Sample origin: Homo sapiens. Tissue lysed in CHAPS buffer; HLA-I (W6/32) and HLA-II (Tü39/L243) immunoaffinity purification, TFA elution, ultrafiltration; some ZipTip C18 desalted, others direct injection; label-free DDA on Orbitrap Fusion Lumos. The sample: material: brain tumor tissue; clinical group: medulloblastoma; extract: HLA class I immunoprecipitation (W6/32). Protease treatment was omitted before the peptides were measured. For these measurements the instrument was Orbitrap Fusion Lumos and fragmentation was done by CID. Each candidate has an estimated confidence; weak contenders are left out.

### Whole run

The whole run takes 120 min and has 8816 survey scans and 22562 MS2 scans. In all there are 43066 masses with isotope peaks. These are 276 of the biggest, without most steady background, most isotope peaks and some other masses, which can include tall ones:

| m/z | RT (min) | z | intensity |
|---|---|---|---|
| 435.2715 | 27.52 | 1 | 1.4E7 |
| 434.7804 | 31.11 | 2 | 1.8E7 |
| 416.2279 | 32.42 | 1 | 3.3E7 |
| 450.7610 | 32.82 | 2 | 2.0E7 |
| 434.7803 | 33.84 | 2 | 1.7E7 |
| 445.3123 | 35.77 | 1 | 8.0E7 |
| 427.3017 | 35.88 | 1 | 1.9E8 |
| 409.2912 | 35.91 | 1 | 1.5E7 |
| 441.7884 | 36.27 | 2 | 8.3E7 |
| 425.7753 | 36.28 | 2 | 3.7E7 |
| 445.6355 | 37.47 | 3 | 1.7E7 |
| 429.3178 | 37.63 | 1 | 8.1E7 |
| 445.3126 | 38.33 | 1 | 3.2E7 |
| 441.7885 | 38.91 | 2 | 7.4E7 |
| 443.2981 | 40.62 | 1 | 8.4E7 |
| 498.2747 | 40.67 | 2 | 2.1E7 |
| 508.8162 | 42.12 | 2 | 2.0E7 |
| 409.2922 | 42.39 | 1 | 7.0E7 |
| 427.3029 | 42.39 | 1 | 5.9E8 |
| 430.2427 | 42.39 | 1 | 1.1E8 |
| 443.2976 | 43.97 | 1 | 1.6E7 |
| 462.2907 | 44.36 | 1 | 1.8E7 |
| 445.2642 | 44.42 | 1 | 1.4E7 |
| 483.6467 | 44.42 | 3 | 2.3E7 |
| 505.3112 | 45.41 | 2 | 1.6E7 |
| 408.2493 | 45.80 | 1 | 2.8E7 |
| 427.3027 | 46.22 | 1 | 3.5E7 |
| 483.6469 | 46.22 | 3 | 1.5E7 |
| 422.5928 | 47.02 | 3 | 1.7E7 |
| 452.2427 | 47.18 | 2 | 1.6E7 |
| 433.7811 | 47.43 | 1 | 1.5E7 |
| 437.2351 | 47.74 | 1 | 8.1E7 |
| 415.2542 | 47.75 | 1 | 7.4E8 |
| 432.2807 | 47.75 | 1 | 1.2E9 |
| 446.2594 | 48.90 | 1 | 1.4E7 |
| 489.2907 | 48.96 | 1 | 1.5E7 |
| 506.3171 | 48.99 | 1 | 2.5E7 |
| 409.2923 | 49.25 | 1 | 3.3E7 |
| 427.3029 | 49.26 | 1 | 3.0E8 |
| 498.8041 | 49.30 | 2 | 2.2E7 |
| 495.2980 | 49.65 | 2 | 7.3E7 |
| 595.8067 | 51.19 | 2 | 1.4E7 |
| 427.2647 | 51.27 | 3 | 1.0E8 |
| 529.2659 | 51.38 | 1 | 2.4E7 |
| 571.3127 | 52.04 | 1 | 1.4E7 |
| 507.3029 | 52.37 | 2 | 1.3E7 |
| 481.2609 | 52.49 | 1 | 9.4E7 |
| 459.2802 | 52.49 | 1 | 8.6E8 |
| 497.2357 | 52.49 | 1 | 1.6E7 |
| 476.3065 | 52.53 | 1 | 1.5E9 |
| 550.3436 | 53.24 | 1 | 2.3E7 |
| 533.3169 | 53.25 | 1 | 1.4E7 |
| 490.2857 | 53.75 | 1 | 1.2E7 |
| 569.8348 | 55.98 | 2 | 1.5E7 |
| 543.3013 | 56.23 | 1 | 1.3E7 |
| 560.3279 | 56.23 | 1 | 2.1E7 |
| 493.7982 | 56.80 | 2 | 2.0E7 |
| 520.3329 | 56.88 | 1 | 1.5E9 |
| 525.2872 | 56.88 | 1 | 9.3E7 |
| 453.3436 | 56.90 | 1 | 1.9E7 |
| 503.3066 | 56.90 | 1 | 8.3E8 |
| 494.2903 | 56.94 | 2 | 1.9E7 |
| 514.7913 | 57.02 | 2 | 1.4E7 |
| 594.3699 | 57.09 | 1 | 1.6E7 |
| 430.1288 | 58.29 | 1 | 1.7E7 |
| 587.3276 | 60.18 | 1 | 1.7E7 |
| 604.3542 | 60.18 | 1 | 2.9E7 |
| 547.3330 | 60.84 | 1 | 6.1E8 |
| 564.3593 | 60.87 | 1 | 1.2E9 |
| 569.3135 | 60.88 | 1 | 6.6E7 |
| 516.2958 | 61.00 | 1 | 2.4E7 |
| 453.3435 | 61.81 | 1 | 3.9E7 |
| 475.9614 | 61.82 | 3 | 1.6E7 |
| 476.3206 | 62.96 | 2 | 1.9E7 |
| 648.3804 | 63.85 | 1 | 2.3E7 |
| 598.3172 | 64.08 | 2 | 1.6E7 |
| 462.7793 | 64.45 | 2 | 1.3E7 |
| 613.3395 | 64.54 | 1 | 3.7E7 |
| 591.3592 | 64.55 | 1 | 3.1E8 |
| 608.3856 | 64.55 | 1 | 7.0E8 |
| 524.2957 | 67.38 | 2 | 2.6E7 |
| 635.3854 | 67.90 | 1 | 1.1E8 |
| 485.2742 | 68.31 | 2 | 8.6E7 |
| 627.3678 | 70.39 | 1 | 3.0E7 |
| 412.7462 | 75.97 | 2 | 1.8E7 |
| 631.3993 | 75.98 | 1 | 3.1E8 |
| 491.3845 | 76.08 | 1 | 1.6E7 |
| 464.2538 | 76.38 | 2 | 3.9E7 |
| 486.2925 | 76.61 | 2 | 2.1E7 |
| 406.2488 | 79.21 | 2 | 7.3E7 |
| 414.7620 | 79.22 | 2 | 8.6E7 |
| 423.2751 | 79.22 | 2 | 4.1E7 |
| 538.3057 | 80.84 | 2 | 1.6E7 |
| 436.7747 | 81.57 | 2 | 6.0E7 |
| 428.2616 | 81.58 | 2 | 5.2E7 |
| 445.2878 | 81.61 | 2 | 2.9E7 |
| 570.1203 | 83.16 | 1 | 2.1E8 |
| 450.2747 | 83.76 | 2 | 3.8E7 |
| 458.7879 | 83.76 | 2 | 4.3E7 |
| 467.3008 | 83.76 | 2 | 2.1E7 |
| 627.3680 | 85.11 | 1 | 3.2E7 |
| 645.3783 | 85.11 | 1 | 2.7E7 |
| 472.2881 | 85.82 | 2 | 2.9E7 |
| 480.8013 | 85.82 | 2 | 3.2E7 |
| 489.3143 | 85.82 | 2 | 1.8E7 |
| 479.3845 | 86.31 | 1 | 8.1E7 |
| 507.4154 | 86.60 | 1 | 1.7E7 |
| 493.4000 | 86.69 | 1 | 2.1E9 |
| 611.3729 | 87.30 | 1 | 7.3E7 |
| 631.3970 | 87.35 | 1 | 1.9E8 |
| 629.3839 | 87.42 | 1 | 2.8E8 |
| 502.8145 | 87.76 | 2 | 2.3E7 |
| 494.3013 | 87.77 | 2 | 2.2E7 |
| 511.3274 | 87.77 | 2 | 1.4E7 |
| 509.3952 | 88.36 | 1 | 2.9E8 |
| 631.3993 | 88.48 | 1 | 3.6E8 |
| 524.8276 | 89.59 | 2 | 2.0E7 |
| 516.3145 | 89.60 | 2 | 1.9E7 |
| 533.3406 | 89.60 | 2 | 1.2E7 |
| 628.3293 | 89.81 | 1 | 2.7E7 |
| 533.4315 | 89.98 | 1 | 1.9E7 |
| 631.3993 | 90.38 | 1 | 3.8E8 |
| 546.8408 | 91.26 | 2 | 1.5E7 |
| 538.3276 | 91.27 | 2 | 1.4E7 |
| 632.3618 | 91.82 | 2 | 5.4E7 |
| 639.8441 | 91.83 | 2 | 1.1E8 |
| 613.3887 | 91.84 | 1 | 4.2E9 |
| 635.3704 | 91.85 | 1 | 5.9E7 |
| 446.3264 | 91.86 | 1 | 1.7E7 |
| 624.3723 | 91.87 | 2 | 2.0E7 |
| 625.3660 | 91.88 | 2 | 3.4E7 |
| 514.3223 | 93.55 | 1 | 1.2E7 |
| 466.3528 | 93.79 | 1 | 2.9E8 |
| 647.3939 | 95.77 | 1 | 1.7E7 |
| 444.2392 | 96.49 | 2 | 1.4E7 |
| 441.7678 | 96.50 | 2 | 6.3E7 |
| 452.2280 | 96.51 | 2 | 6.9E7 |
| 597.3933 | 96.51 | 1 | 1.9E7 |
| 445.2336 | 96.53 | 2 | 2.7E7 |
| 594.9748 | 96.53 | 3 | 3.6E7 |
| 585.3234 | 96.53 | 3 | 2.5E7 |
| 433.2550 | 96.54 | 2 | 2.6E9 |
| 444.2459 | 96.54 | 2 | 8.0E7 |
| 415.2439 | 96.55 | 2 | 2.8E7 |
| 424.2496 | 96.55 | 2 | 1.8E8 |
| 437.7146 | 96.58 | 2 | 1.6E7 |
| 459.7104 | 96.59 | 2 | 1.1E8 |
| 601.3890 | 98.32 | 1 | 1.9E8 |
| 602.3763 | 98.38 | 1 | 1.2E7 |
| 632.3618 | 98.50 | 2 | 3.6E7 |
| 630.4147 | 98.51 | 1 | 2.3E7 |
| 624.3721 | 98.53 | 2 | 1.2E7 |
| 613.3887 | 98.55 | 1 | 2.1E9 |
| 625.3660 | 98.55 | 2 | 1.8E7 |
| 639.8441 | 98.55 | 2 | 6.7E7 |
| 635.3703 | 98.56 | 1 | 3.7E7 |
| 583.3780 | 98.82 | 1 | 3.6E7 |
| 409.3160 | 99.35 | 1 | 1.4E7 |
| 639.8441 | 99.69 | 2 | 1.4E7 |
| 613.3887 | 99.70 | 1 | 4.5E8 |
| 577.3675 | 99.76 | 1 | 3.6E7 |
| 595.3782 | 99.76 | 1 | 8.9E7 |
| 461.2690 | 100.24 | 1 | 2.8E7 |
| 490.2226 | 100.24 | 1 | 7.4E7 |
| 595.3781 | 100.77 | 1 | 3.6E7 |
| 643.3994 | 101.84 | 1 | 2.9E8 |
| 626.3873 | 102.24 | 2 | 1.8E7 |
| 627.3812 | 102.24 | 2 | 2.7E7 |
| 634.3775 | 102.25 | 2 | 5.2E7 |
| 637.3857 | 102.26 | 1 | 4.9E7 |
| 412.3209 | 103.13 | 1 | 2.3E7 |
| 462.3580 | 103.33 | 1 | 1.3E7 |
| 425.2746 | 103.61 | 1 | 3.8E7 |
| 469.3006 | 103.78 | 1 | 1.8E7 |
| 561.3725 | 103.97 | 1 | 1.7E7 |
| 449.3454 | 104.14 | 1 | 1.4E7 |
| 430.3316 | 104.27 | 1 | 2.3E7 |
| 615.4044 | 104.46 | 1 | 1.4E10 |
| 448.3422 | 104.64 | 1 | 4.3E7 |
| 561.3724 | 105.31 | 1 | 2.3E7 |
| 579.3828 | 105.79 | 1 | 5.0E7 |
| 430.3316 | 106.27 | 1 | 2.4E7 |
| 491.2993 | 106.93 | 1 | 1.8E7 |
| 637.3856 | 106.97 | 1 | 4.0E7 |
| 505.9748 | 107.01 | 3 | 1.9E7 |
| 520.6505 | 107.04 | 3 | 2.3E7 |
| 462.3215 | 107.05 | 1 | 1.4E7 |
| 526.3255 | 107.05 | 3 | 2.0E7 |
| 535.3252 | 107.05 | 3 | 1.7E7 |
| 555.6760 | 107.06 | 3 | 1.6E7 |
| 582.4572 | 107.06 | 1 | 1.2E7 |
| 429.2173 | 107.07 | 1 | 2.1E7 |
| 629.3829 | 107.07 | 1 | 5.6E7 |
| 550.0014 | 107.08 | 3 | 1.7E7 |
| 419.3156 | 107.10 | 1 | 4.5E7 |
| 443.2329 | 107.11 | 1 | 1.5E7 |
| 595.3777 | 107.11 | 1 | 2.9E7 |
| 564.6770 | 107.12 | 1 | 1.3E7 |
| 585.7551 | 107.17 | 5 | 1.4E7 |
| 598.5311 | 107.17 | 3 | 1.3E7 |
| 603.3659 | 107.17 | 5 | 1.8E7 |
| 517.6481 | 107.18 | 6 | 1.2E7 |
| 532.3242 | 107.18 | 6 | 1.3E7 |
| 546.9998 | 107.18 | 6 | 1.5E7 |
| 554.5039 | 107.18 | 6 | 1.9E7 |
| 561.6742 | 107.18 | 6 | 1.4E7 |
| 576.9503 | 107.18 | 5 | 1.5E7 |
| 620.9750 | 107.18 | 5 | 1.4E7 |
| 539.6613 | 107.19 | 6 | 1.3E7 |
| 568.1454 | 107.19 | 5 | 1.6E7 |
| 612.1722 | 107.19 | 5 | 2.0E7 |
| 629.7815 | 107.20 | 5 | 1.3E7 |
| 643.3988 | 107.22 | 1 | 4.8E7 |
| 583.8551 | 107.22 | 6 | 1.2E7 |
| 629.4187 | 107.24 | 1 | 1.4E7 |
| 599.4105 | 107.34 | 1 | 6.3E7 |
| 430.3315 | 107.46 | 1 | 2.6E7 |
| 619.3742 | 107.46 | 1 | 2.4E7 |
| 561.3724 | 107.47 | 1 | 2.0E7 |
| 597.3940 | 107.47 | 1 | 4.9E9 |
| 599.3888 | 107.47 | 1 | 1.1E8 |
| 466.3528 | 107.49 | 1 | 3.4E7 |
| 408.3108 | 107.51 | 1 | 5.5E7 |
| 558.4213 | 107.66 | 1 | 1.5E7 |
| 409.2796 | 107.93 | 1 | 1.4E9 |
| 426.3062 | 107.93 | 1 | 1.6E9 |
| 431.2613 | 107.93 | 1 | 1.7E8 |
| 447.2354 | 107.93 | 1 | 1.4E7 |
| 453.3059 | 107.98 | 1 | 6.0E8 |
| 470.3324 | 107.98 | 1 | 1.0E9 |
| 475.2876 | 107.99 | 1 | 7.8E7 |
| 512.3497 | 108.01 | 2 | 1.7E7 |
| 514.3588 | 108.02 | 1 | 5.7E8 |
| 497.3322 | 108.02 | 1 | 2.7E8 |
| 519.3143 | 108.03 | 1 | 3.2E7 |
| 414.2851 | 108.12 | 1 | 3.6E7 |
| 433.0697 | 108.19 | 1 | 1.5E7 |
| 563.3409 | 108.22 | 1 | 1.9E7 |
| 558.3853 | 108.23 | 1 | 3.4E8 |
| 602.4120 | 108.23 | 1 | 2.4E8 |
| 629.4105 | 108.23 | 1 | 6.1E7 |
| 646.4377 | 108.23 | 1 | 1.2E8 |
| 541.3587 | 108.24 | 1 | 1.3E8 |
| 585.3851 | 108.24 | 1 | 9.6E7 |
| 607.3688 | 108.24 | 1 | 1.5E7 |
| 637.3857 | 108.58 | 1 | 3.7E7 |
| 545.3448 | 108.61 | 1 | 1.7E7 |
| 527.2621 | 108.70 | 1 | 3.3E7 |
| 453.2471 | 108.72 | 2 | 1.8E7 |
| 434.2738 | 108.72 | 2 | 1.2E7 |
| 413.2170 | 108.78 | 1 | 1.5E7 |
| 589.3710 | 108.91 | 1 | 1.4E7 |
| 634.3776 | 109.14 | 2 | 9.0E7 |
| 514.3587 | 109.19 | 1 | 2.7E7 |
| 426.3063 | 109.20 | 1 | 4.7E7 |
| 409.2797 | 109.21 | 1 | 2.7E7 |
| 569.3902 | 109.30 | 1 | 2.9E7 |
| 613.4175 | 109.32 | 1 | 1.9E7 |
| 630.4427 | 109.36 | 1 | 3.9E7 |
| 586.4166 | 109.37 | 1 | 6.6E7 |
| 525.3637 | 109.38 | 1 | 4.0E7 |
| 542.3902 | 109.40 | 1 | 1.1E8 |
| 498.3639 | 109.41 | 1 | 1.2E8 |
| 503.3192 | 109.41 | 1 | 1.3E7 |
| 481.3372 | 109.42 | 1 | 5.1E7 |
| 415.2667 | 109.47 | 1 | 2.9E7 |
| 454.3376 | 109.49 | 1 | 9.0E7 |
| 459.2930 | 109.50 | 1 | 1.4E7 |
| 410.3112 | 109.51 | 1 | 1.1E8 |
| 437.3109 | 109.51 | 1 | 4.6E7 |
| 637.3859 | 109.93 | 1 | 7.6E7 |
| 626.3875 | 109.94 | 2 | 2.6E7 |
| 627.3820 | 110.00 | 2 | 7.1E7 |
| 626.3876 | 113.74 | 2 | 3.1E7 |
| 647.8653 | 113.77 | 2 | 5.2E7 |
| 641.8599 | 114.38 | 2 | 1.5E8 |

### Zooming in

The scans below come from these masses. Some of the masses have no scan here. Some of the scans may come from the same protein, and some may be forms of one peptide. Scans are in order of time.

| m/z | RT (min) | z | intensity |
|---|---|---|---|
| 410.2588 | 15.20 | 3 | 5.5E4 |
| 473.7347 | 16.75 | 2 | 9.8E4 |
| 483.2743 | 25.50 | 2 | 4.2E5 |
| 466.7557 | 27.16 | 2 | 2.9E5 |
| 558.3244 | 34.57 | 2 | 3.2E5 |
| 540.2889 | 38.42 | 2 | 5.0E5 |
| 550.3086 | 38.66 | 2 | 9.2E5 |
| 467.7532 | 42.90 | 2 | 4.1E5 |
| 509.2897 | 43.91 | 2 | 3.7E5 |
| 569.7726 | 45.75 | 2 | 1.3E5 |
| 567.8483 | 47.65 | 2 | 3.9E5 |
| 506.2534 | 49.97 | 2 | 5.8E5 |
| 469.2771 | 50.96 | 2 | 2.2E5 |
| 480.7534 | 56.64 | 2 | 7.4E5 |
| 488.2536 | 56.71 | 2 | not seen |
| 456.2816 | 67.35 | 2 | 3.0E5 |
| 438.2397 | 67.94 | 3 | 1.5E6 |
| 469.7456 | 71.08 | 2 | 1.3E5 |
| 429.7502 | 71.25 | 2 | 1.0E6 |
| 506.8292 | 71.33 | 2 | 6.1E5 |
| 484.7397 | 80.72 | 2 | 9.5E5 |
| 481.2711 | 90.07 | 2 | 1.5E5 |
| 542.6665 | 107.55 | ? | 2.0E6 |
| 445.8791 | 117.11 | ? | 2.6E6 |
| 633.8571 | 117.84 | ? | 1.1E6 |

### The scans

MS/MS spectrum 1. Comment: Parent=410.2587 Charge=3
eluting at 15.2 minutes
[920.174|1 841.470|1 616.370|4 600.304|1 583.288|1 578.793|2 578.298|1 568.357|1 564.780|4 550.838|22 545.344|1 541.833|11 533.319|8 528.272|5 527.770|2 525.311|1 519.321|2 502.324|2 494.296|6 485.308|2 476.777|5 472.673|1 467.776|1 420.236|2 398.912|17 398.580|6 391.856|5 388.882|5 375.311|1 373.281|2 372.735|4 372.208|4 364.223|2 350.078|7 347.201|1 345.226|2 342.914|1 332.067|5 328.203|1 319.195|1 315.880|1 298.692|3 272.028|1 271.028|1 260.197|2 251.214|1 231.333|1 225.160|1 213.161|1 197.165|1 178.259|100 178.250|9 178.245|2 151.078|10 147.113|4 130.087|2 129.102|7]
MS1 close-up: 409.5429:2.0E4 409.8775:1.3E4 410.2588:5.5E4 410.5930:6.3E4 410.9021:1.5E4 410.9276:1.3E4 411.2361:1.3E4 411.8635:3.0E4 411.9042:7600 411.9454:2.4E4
Peptide: KIKDKNEILK
Conf.: 99%
Annotated peaks: {"129.102": "y1-H2O", "130.087": "y1-NH3", "147.113": "y1", "225.160": "b2-NH3", "260.197": "y2", "298.692": "b5-NH3²⁺", "364.223": "b6²⁺", "372.735": "y6²⁺", "373.281": "y3", "420.236": "b7-NH3²⁺", "476.777": "b8-NH3²⁺", "485.308": "b4", "494.296": "y8²⁺", "502.324": "y4", "533.319": "b9-NH3²⁺", "541.833": "b9²⁺", "550.838": "y9²⁺", "616.370": "y5"}

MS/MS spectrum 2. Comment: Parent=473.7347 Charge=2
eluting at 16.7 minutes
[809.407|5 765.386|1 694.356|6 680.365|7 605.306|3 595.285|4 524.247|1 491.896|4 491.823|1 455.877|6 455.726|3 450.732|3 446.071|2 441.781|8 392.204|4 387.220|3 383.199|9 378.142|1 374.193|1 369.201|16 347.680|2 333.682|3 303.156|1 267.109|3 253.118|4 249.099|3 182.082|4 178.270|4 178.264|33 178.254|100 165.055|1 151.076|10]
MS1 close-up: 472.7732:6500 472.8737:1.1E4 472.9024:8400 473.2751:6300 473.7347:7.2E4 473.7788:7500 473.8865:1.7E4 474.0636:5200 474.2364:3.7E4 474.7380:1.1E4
Peptide: HEEKVAAY
Conf.: 99%
Annotated peaks: {"182.082": "y1", "249.099": "b2-H2O", "253.118": "y2", "267.109": "b2", "303.156": "b5-H2O²⁺", "347.680": "b6²⁺", "374.193": "b7-H2O²⁺", "378.142": "b3-H2O", "383.199": "b7²⁺", "524.247": "b4", "605.306": "b5-H2O", "680.365": "y6", "694.356": "b6", "765.386": "b7", "809.407": "y7"}

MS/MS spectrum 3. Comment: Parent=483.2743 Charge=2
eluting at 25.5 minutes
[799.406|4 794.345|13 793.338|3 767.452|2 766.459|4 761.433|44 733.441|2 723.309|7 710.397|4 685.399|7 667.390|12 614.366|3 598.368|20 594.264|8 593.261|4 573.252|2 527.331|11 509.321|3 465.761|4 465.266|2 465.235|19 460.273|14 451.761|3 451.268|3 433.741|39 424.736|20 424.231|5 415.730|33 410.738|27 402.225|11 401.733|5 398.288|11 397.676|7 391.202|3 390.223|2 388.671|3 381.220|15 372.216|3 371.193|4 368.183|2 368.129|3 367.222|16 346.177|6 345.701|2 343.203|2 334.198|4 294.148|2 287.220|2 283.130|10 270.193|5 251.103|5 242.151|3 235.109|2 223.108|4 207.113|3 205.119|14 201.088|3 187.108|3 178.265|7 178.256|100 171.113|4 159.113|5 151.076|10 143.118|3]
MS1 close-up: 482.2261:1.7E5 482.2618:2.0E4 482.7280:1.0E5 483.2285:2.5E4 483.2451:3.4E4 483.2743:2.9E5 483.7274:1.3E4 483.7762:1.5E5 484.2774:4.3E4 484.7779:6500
Peptide: RLKEAYSV
Conf.: 99%
Annotated peaks: {"187.108": "y2-H2O", "205.119": "y2", "270.193": "b2", "368.183": "y3", "372.216": "b6-H2O²⁺", "381.220": "b6²⁺", "398.288": "b3", "415.730": "b7-H2O²⁺", "424.736": "b7²⁺", "509.321": "b4-H2O", "527.331": "b4", "598.368": "b5", "733.441": "a6", "761.433": "b6"}
Probably mixed in: GLAEDSPKM[Oxidation]/2 at m/z 482.23, with b2 171.113, b3 242.151, y2 294.148, b4 371.193, y3 391.202, b6 573.252, y5 593.261, y7 793.338

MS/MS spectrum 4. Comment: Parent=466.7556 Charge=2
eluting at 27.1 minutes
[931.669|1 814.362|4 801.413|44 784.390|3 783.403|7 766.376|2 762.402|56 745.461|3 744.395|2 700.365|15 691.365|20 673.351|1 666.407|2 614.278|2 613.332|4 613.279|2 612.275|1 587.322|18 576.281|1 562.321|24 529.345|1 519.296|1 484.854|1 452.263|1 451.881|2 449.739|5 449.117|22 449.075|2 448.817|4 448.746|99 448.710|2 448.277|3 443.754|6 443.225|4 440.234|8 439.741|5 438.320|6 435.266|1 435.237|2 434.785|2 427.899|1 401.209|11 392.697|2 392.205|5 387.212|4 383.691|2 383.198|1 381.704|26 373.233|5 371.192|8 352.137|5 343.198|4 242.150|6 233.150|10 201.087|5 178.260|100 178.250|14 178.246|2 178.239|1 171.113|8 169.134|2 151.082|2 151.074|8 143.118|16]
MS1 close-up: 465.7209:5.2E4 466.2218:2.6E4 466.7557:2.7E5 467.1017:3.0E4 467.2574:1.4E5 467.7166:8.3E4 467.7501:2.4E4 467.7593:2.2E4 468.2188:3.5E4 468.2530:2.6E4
Peptide: GLAENKSTL
Conf.: 99%
Annotated peaks: {"143.118": "a2", "171.113": "b2", "201.087": "int(AE)", "233.150": "y2", "242.150": "b3", "343.198": "a4", "371.192": "b4", "381.704": "y7²⁺", "392.205": "b8-H2O²⁺", "392.697": "b8-NH3²⁺", "401.209": "b8²⁺", "443.225": "int(AENK)", "448.277": "y4", "562.321": "y5", "613.332": "b6", "673.351": "y6-H2O", "691.365": "y6", "700.365": "b7", "744.395": "y7-H2O", "762.402": "y7", "783.403": "b8-H2O", "784.390": "b8-NH3", "801.413": "b8"}

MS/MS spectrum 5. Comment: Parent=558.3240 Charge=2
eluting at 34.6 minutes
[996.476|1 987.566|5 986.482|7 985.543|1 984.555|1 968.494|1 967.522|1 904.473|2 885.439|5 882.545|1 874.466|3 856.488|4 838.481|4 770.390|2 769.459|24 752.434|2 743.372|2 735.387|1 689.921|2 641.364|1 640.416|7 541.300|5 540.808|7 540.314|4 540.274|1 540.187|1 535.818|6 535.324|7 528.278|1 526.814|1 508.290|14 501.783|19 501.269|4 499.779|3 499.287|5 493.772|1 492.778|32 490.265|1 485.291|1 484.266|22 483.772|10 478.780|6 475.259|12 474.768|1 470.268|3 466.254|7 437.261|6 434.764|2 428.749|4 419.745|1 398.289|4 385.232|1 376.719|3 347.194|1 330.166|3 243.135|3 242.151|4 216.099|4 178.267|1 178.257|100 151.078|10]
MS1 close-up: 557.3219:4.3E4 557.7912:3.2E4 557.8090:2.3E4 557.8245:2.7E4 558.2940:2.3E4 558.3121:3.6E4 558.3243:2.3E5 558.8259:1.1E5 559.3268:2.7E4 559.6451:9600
Peptide: KIRELESQI
Conf.: 99%
Annotated peaks: {"242.151": "y2-H2O", "243.135": "y2-NH3", "330.166": "y3-NH3", "347.194": "y3", "376.719": "b6-NH3²⁺", "385.232": "b6²⁺", "398.289": "b3", "419.745": "b7-H2O²⁺", "428.749": "b7²⁺", "483.772": "b8-H2O²⁺", "484.266": "b8-NH3²⁺", "492.778": "b8²⁺", "528.278": "int(RELE)", "640.416": "b5", "752.434": "b6-NH3", "769.459": "b6", "838.481": "b7-H2O", "856.488": "b7", "874.466": "y7", "967.522": "b8-NH3", "984.555": "b8"}

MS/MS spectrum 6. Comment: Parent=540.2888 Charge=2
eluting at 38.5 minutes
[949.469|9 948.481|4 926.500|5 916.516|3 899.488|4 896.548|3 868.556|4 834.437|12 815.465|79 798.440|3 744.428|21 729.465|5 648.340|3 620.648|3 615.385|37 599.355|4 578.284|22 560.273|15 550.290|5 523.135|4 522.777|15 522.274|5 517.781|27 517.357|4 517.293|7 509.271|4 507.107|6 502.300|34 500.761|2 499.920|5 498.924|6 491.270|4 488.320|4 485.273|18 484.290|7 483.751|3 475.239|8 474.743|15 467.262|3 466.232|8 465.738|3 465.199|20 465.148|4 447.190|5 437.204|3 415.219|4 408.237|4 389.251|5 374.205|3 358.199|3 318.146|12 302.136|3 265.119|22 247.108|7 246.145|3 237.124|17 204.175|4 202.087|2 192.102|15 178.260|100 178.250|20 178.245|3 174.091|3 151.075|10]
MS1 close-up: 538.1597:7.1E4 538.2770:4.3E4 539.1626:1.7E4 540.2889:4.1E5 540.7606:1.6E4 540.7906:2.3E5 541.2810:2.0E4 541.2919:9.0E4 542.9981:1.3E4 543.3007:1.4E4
Peptide: YTAEIKQNL
Conf.: 99%
Annotated peaks: {"237.124": "a2", "246.145": "y2", "247.108": "b2-H2O", "265.119": "b2", "302.136": "int(TAE)", "318.146": "b3-H2O", "374.205": "y3", "408.237": "y7²⁺", "415.219": "int(TAEI)", "437.204": "a4", "447.190": "b4-H2O", "465.199": "b4", "465.738": "b8-H2O²⁺", "466.232": "b8-NH3²⁺", "474.743": "b8²⁺", "484.290": "y4-H2O", "485.273": "y4-NH3", "502.300": "y4", "550.290": "a5", "560.273": "b5-H2O", "578.284": "b5", "615.385": "y5", "744.428": "y6", "798.440": "y7-NH3", "815.465": "y7", "834.437": "b7", "899.488": "y8-NH3", "916.516": "y8", "948.481": "b8"}

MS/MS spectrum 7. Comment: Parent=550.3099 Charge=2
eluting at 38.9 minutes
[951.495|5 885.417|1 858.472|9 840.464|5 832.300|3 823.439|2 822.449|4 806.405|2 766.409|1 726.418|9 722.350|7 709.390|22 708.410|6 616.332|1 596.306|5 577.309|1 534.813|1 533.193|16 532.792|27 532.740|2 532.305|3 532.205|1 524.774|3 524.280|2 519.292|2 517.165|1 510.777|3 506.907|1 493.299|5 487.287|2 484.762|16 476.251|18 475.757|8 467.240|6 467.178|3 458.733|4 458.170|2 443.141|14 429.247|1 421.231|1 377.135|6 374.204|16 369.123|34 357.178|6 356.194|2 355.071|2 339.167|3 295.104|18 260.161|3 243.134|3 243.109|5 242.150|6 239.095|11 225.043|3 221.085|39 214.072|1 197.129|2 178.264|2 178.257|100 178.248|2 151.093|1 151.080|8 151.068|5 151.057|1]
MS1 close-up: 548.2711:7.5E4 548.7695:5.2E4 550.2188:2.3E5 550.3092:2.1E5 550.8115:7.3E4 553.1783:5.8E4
Peptide: QLNKEINQL
Conf.: 99%
Annotated peaks: {"242.150": "b2", "243.134": "y2-NH3", "260.161": "y2", "339.167": "b3-NH3", "356.194": "b3", "357.178": "y3-NH3", "374.204": "y3", "421.231": "y7-NH3²⁺", "475.757": "b8-H2O²⁺", "476.251": "b8-NH3²⁺", "484.762": "b8²⁺", "487.287": "y4", "596.306": "b5-NH3", "616.332": "y5", "708.410": "b6-H2O", "709.390": "b6-NH3", "726.418": "b6", "822.449": "b7-H2O", "823.439": "b7-NH3", "840.464": "b7", "858.472": "y7", "951.495": "b8-NH3"}

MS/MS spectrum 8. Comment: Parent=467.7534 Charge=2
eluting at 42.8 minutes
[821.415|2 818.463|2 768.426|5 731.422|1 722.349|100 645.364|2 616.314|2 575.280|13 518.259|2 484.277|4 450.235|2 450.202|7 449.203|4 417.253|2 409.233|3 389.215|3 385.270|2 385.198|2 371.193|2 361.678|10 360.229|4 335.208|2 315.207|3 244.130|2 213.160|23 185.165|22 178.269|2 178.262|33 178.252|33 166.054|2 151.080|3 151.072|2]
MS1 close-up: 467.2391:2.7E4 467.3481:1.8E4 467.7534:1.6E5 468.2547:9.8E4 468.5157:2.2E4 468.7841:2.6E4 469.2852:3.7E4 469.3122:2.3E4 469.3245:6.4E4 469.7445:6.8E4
Peptide: IVFGEVDR
Conf.: 99%
Annotated peaks: {"185.165": "a2", "213.160": "b2", "360.229": "b3", "361.678": "y6²⁺", "389.215": "y3", "417.253": "b4", "518.259": "y4", "575.280": "y5", "645.364": "b6", "722.349": "y6", "821.415": "y7"}

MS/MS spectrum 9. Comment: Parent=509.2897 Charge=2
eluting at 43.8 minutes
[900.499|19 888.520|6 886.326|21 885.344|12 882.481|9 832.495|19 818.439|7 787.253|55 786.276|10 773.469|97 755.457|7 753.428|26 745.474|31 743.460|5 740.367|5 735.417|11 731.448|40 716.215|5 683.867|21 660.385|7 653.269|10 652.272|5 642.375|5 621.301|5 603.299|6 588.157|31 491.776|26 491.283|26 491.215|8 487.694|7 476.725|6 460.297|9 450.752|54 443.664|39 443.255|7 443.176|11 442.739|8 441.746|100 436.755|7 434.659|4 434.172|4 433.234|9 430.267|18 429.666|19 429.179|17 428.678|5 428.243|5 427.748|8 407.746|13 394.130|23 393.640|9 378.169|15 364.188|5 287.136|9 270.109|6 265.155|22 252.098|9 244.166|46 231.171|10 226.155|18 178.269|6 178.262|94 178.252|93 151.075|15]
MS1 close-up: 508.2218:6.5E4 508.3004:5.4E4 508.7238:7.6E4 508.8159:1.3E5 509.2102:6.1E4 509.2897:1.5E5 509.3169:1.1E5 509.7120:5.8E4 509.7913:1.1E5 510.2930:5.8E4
Peptide: GQTPKQLFV
Conf.: 99%
Annotated peaks: {"265.155": "y2", "270.109": "b3-NH3", "287.136": "b3", "407.746": "y7-H2O²⁺", "441.746": "b8-H2O²⁺", "450.752": "b8²⁺", "731.448": "y6", "735.417": "b7-H2O", "753.428": "b7", "832.495": "y7", "882.481": "b8-H2O", "900.499": "b8"}

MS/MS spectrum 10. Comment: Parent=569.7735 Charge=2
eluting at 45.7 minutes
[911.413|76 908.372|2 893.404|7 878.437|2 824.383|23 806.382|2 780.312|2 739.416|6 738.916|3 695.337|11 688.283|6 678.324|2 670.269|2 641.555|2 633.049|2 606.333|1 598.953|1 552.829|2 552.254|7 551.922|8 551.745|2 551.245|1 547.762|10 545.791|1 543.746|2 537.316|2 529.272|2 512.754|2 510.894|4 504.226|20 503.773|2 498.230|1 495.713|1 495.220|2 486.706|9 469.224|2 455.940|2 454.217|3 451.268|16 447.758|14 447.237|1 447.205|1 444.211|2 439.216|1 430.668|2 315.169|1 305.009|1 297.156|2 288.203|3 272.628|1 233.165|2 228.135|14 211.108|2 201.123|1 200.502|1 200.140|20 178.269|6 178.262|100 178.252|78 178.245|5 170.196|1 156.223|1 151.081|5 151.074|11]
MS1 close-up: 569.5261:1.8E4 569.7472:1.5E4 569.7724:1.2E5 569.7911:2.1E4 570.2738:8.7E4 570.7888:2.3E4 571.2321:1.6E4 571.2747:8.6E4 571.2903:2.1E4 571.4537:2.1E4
Peptide: NLSEEDYRL
Conf.: 99%
Annotated peaks: {"200.140": "a2", "201.123": "int(LS)", "211.108": "b2-NH3", "228.135": "b2", "288.203": "y2", "297.156": "b3-H2O", "315.169": "b3", "444.211": "b4", "447.205": "y7-H2O²⁺", "451.268": "y3", "495.220": "b8-H2O²⁺", "495.713": "b8-NH3²⁺", "504.226": "b8²⁺", "512.754": "y8²⁺", "670.269": "b6-H2O", "688.283": "b6", "695.337": "y5", "806.382": "y6-H2O", "824.383": "y6", "893.404": "y7-H2O", "911.413": "y7"}

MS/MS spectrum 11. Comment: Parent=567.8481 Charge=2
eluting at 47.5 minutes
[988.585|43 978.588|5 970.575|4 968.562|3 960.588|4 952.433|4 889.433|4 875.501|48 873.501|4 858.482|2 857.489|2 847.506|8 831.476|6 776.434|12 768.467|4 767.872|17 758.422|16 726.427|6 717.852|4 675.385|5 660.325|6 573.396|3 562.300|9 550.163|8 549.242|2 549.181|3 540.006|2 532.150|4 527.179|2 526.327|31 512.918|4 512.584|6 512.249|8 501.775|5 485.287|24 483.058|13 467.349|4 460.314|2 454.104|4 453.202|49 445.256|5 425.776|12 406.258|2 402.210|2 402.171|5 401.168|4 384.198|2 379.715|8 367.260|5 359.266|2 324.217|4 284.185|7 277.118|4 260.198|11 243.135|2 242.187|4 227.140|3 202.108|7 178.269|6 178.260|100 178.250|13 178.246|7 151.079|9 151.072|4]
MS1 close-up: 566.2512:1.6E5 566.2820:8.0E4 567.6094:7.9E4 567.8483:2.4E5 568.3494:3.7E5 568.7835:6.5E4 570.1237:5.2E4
Peptide: RIYELTVLK
Conf.: 99%
Annotated peaks: {"242.187": "y2-H2O", "260.198": "y2", "359.266": "y3", "379.715": "b6-H2O²⁺", "460.314": "y4", "562.300": "b4", "573.396": "y5", "675.385": "b5", "758.422": "b6-H2O", "776.434": "b6", "847.506": "a7", "857.489": "b7-H2O", "858.482": "b7-NH3", "875.501": "b7", "960.588": "a8", "970.575": "b8-H2O", "978.588": "y8", "988.585": "b8"}

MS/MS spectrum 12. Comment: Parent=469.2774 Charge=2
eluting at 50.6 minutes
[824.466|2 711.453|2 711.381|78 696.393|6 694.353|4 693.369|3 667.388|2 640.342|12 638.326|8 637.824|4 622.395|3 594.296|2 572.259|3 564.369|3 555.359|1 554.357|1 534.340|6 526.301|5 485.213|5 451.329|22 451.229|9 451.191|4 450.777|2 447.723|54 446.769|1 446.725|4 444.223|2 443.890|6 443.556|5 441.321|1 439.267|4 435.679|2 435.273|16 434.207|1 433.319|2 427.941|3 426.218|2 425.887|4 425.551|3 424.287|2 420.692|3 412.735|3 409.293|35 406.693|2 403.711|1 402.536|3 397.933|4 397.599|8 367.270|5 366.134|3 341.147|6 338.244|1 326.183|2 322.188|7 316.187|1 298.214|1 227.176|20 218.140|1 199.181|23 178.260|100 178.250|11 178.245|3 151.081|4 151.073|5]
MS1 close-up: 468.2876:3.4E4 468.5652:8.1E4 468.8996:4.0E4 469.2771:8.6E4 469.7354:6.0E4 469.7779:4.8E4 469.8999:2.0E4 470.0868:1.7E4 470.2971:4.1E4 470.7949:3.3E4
Peptide: LLANSIHGL
Conf.: 99%
Annotated peaks: {"199.181": "a2", "227.176": "b2", "298.214": "b3", "326.183": "y3", "412.735": "y8²⁺", "439.267": "y4", "526.301": "y5", "640.342": "y6", "693.369": "y7-H2O", "694.353": "y7-NH3", "711.381": "y7", "824.466": "y8"}

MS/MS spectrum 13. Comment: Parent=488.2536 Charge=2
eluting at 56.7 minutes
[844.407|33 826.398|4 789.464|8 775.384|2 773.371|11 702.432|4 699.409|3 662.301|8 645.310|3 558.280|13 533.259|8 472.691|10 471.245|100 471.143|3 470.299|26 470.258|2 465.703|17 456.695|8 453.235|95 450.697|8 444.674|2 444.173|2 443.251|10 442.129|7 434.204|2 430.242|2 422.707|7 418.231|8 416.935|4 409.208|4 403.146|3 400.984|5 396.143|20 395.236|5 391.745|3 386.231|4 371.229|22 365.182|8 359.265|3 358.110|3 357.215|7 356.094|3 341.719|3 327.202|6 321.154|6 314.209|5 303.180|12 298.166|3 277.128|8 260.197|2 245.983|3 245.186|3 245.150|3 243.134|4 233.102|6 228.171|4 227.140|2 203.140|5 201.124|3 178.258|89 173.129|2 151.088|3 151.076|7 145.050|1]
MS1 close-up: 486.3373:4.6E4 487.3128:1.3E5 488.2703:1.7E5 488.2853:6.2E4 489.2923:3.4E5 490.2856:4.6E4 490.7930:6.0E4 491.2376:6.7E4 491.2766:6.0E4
Peptide: SLIEDSQAL
Conf.: 99%
Annotated peaks: {"173.129": "a2", "201.124": "b2", "203.140": "y2", "314.209": "b3", "418.231": "y4", "443.251": "b4", "533.259": "y5", "558.280": "b5", "645.310": "b6", "662.301": "y6", "773.371": "b7", "775.384": "y7", "826.398": "b8-H2O", "844.407": "b8"}

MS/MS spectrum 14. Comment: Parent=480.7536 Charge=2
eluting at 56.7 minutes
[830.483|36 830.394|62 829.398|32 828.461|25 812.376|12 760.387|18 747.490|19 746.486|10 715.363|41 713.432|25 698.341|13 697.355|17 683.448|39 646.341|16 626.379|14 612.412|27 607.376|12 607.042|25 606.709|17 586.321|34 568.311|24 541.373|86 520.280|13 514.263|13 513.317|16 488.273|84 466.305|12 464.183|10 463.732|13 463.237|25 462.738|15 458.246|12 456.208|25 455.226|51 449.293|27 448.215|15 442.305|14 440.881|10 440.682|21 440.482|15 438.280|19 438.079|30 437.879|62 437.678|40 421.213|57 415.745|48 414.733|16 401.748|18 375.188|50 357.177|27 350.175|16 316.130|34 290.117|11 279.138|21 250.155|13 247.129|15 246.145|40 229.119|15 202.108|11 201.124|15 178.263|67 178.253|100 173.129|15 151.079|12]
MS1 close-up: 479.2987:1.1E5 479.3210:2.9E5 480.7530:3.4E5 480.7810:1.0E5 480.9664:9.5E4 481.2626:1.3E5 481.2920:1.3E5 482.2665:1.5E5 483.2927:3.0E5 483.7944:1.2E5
Peptide: SLNGTIENL
Conf.: 98%
Annotated peaks: {"173.129": "a2", "201.124": "b2", "229.119": "y2-NH3", "246.145": "y2", "357.177": "y3-H2O", "375.188": "y3", "455.226": "b5-H2O", "456.208": "b5-NH3", "488.273": "y4", "568.311": "b6-H2O", "586.321": "b6", "646.341": "y6", "697.355": "b7-H2O", "698.341": "b7-NH3", "715.363": "b7", "760.387": "y7", "812.376": "b8-NH3"}
Probably mixed in: KLSLVAAM[Oxidation]L/2 at m/z 481.29, with y2 279.138, y3 350.175, y4 421.213, b4 442.305, y5 520.280, b5 541.373, b6 612.412, b7 683.448, b8 830.483

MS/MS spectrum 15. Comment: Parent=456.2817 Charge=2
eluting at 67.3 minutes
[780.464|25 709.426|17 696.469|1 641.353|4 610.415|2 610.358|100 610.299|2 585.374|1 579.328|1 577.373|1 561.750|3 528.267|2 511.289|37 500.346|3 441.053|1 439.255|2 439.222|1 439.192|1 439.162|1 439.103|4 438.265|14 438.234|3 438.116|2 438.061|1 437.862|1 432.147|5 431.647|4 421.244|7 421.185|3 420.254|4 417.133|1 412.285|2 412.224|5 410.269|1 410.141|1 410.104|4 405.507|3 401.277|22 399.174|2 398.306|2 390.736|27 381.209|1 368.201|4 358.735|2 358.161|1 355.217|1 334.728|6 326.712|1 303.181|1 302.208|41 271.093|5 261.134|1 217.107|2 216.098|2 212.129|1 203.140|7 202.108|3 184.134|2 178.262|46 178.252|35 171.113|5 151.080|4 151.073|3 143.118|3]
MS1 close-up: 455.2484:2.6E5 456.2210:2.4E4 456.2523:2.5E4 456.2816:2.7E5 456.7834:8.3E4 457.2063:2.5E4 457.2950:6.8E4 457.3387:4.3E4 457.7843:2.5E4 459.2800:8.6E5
Peptide: SQPVVVVAI
Conf.: 99%
Annotated peaks: {"143.118": "int(VA-CO)", "171.113": "int(VA)", "203.140": "y2", "216.098": "b2", "302.208": "y3", "401.277": "y4", "412.224": "b4", "500.346": "y5", "511.289": "b5", "610.358": "b6", "696.469": "y7", "709.426": "b7", "780.464": "b8"}

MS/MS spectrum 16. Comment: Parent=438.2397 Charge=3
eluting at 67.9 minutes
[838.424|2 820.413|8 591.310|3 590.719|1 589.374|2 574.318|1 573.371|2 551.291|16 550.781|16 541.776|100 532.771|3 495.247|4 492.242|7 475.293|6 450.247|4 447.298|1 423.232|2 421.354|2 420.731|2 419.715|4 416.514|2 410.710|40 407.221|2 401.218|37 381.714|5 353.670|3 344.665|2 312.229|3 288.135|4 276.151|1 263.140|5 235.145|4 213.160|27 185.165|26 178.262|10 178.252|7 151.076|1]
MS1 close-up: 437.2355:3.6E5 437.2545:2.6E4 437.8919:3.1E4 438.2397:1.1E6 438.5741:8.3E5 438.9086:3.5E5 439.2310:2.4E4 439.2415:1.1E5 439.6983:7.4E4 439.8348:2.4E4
Peptide: not identified

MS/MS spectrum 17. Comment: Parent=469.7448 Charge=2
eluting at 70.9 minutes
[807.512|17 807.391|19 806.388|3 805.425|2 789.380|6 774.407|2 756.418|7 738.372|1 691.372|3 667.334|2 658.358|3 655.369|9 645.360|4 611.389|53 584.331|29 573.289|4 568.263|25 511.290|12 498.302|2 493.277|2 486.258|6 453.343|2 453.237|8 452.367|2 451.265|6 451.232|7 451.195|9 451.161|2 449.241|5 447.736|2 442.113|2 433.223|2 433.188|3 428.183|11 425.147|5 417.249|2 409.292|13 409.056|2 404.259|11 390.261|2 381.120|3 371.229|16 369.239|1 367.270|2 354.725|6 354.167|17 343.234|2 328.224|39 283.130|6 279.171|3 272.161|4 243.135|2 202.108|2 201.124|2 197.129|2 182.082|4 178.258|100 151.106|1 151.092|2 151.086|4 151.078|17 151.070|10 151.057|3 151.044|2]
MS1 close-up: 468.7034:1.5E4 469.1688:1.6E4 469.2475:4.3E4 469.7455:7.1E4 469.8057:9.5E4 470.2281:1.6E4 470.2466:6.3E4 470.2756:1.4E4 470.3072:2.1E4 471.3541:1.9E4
Peptide: SLAVDSSFL
Conf.: 99%
Annotated peaks: {"201.124": "b2", "272.161": "b3", "279.171": "y2", "343.234": "a4", "371.229": "b4", "453.237": "y4", "486.258": "b5", "568.263": "y5", "573.289": "b6", "667.334": "y6", "738.372": "y7", "789.380": "b8-H2O", "807.391": "b8"}

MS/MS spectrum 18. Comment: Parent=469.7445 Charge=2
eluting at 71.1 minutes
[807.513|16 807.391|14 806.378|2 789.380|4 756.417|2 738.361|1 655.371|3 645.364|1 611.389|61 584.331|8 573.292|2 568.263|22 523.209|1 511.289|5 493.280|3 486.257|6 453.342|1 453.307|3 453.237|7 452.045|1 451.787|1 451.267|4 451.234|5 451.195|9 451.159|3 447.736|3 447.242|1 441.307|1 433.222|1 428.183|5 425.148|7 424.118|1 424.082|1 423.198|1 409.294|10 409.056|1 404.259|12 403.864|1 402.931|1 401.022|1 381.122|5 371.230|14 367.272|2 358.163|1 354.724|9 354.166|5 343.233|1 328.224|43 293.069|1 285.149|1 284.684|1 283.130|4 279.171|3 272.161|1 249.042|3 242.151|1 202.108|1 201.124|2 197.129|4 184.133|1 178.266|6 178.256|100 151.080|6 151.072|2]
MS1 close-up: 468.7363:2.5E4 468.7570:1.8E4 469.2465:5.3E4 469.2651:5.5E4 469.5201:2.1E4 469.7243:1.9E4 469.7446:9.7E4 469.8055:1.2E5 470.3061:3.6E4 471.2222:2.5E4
Same precursor as scan 17 and at about the same time. Shared peaks include that scan's b3, b4, b5, b6, b8, y2, y4 and y5.
Peptide: SLAVDSSFL
Conf.: 99%
Annotated peaks: {"201.124": "b2", "272.161": "b3", "279.171": "y2", "343.233": "a4", "371.230": "b4", "453.237": "y4", "486.257": "b5", "568.263": "y5", "573.292": "b6", "789.380": "b8-H2O", "807.391": "b8"}

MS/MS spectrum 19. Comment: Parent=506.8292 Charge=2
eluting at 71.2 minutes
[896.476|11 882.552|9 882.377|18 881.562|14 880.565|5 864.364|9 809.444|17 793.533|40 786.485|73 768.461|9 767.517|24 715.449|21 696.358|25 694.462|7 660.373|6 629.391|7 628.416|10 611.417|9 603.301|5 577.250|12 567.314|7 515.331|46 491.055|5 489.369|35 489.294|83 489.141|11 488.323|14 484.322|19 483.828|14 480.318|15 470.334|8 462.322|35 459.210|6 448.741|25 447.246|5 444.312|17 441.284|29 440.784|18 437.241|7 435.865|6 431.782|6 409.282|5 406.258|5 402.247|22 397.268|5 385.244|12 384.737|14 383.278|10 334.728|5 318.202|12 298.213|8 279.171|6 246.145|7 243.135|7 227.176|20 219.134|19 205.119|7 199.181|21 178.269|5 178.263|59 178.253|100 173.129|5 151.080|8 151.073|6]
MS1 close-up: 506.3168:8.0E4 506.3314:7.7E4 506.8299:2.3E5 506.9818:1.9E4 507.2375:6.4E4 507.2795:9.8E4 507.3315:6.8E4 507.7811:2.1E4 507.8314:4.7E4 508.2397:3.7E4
Peptide: ILASLLRNL
Conf.: 99%
Annotated peaks: {"199.181": "a2", "227.176": "b2", "246.145": "y2", "298.213": "b3", "384.737": "y7-H2O²⁺", "385.244": "b4", "402.247": "y3", "441.284": "b8²⁺", "480.318": "b5-H2O", "515.331": "y4", "611.417": "b6", "628.416": "y5", "715.449": "y6", "767.517": "b7", "786.485": "y7", "881.562": "b8", "882.552": "y8-NH3"}
Probably mixed in: RLIPTLVSI/2 at m/z 506.33, with y2 219.134, y3 318.202, b3 383.278, y6 629.391, b6 694.462, b7 793.533, b8 880.565

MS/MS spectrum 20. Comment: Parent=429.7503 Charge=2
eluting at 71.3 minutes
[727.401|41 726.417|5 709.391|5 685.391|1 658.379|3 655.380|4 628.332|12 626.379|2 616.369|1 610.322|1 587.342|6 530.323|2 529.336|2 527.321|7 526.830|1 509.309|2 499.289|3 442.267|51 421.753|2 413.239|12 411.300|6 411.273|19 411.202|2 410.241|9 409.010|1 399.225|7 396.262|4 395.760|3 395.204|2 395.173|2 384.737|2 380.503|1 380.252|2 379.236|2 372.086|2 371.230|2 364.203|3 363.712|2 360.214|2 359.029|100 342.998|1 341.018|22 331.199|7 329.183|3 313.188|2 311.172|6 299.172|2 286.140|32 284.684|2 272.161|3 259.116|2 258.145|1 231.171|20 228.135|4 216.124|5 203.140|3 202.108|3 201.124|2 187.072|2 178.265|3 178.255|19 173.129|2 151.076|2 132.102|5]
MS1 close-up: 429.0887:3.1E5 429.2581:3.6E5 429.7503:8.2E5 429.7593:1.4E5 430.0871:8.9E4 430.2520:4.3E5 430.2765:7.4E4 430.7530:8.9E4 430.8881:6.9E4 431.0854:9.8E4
Peptide: SLAGIGEVL
Conf.: 90%
Alternative assignments: LSAGVAEVI (5%)
Another sequence also explains some of the peaks.
Annotated peaks for the first candidate: {"132.102": "y1", "173.129": "a2", "201.124": "b2", "228.135": "int(GIG)", "231.171": "y2", "272.161": "b3", "286.140": "int(GEV)", "299.172": "int(AGIG)", "311.172": "b4-H2O", "329.183": "b4", "360.214": "y3", "399.225": "y4-H2O", "442.267": "b5", "499.289": "b6", "530.323": "y5", "587.342": "y6", "610.322": "b7-H2O", "628.332": "b7", "658.379": "y7", "709.391": "b8-H2O", "727.401": "b8"}

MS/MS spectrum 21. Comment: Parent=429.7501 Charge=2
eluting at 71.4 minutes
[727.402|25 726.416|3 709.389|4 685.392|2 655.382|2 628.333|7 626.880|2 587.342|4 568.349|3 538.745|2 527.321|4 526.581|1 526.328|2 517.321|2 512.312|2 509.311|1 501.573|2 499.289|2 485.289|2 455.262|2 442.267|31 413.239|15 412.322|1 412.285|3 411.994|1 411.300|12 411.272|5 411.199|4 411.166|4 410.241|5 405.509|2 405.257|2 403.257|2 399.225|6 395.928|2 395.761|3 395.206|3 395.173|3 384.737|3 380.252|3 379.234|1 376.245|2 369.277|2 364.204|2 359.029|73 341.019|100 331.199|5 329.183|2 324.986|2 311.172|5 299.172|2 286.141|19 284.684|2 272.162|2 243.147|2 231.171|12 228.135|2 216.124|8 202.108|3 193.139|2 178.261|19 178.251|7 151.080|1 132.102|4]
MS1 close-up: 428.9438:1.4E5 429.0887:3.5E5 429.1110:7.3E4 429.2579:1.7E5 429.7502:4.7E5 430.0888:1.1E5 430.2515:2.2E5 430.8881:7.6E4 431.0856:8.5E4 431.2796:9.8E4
Same precursor as scan 20 and at about the same time. Recurring here: scan 20's b4, b5, b6, b7, b8, y1, y2 and y6.
Peptide: SLAGIGEVL
Conf.: 95%
Annotated peaks: {"132.102": "y1", "228.135": "int(GIG)", "231.171": "y2", "272.162": "b3", "286.141": "int(GEV)", "299.172": "int(AGIG)", "311.172": "b4-H2O", "329.183": "b4", "399.225": "y4-H2O", "442.267": "b5", "499.289": "b6", "512.312": "y5-H2O", "587.342": "y6", "628.333": "b7", "709.389": "b8-H2O", "727.402": "b8"}

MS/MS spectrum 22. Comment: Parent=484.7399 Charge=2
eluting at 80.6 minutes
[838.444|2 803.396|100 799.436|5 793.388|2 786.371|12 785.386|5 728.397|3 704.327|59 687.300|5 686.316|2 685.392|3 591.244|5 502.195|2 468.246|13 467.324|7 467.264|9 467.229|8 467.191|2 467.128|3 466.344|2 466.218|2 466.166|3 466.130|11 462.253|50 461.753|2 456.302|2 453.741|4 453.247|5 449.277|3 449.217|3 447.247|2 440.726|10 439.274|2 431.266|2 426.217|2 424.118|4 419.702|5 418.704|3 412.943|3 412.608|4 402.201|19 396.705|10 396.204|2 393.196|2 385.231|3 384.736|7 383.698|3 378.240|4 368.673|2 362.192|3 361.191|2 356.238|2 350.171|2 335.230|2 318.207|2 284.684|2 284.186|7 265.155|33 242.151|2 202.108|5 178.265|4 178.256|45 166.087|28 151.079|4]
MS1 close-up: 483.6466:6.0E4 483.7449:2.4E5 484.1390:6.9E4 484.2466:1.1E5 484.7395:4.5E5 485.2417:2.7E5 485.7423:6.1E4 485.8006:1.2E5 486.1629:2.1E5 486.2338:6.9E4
Peptide: EENFAIVF
Conf.: 95%
Annotated peaks: {"166.087": "y1", "265.155": "y2", "378.240": "y3", "431.266": "y4-H2O", "449.277": "y4", "502.195": "b4-H2O", "591.244": "b5", "686.316": "b6-H2O", "687.300": "b6-NH3", "704.327": "b6", "785.386": "b7-H2O", "786.371": "b7-NH3", "803.396": "b7"}

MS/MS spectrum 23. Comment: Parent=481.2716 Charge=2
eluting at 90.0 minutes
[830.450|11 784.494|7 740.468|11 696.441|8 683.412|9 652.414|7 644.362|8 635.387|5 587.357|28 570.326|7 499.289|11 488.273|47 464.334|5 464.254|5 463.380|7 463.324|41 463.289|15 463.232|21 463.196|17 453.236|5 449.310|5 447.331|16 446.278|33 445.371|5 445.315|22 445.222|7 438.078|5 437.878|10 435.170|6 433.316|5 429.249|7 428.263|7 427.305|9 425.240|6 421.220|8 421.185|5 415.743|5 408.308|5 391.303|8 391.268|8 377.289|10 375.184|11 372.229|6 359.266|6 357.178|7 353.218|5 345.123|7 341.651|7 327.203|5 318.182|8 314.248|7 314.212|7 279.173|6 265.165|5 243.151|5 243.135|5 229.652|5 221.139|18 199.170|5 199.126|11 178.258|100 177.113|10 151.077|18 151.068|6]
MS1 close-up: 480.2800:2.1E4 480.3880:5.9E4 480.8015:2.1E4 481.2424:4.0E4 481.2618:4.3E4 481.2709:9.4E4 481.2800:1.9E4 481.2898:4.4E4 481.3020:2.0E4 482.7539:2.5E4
Peptide: GLFGVLNEI
Conf.: 99%
Annotated peaks: {"243.135": "y2-H2O", "318.182": "b3", "357.178": "y3-H2O", "375.184": "y3", "488.273": "y4", "587.357": "b6", "644.362": "y6", "830.450": "b8"}

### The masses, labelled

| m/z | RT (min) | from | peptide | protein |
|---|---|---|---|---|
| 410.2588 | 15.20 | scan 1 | KIKDKNEILK | UACA |
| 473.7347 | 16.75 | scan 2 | HEEKVAAY | MYH9 |
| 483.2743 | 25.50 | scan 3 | RLKEAYSV | PRPF8 |
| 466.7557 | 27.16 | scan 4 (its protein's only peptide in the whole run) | GLAENKSTL | HEATR5B (rests on one peptide) |
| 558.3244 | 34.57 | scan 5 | KIRELESQI | MYH9 |
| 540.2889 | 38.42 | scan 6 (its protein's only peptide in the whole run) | YTAEIKQNL | SYF2 (rests on one peptide) |
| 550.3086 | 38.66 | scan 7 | QLNKEINQL | GBP4 |
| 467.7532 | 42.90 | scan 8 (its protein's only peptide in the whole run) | IVFGEVDR | NDUFS2 (rests on one peptide) |
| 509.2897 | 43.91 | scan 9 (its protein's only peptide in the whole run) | GQTPKQLFV | NSMAF (rests on one peptide) |
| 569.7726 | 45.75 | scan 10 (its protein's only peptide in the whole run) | NLSEEDYRL | RLIM (rests on one peptide) |
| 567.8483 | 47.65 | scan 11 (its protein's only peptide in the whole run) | RIYELTVLK | CELF5 (or a close relative) (rests on one peptide) |
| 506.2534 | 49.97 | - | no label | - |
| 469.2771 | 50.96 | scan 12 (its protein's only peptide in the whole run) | LLANSIHGL | INPP4A (rests on one peptide) |
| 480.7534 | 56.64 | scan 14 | SLNGTIENL | UACA |
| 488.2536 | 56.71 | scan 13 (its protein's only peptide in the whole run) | SLIEDSQAL | LURAP1L (rests on one peptide) |
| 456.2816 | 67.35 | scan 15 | SQPVVVVAI | GBP4 (or a close relative) |
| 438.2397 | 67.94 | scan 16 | no label | - |
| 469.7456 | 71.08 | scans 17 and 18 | SLAVDSSFL | ARHGEF2 |
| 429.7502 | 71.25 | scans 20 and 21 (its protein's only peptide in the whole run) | SLAGIGEVL | BANF1 (rests on one peptide) |
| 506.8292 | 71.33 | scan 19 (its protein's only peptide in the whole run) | ILASLLRNL | CTNNBL1 (rests on one peptide) |
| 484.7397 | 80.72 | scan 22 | EENFAIVF | ATP6V1B2 |
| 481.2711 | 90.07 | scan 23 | GLFGVLNEI | AAAS |
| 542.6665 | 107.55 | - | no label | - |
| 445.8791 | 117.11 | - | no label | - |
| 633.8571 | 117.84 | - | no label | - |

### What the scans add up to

- Scans 1 and 14: 2 peptides of Uveal autoantigen with coiled-coil domains and ankyrin repeats (UACA, Q9BZF9). These scans cover residues 899-908 and 1123-1131 of its 1416 residues.
- Scans 2 and 5: 2 peptides of Myosin-9 (MYH9, P35579). These scans cover residues 1105-1113 and 1401-1408 of its 1960 residues.
- Scans 7 and 15: 2 peptides of Guanylate-binding protein 4 (GBP4, Q96PP9). These scans cover residues 50-58 and 585-593 of its 640 residues. 1 of the peptides could also come from a close relative.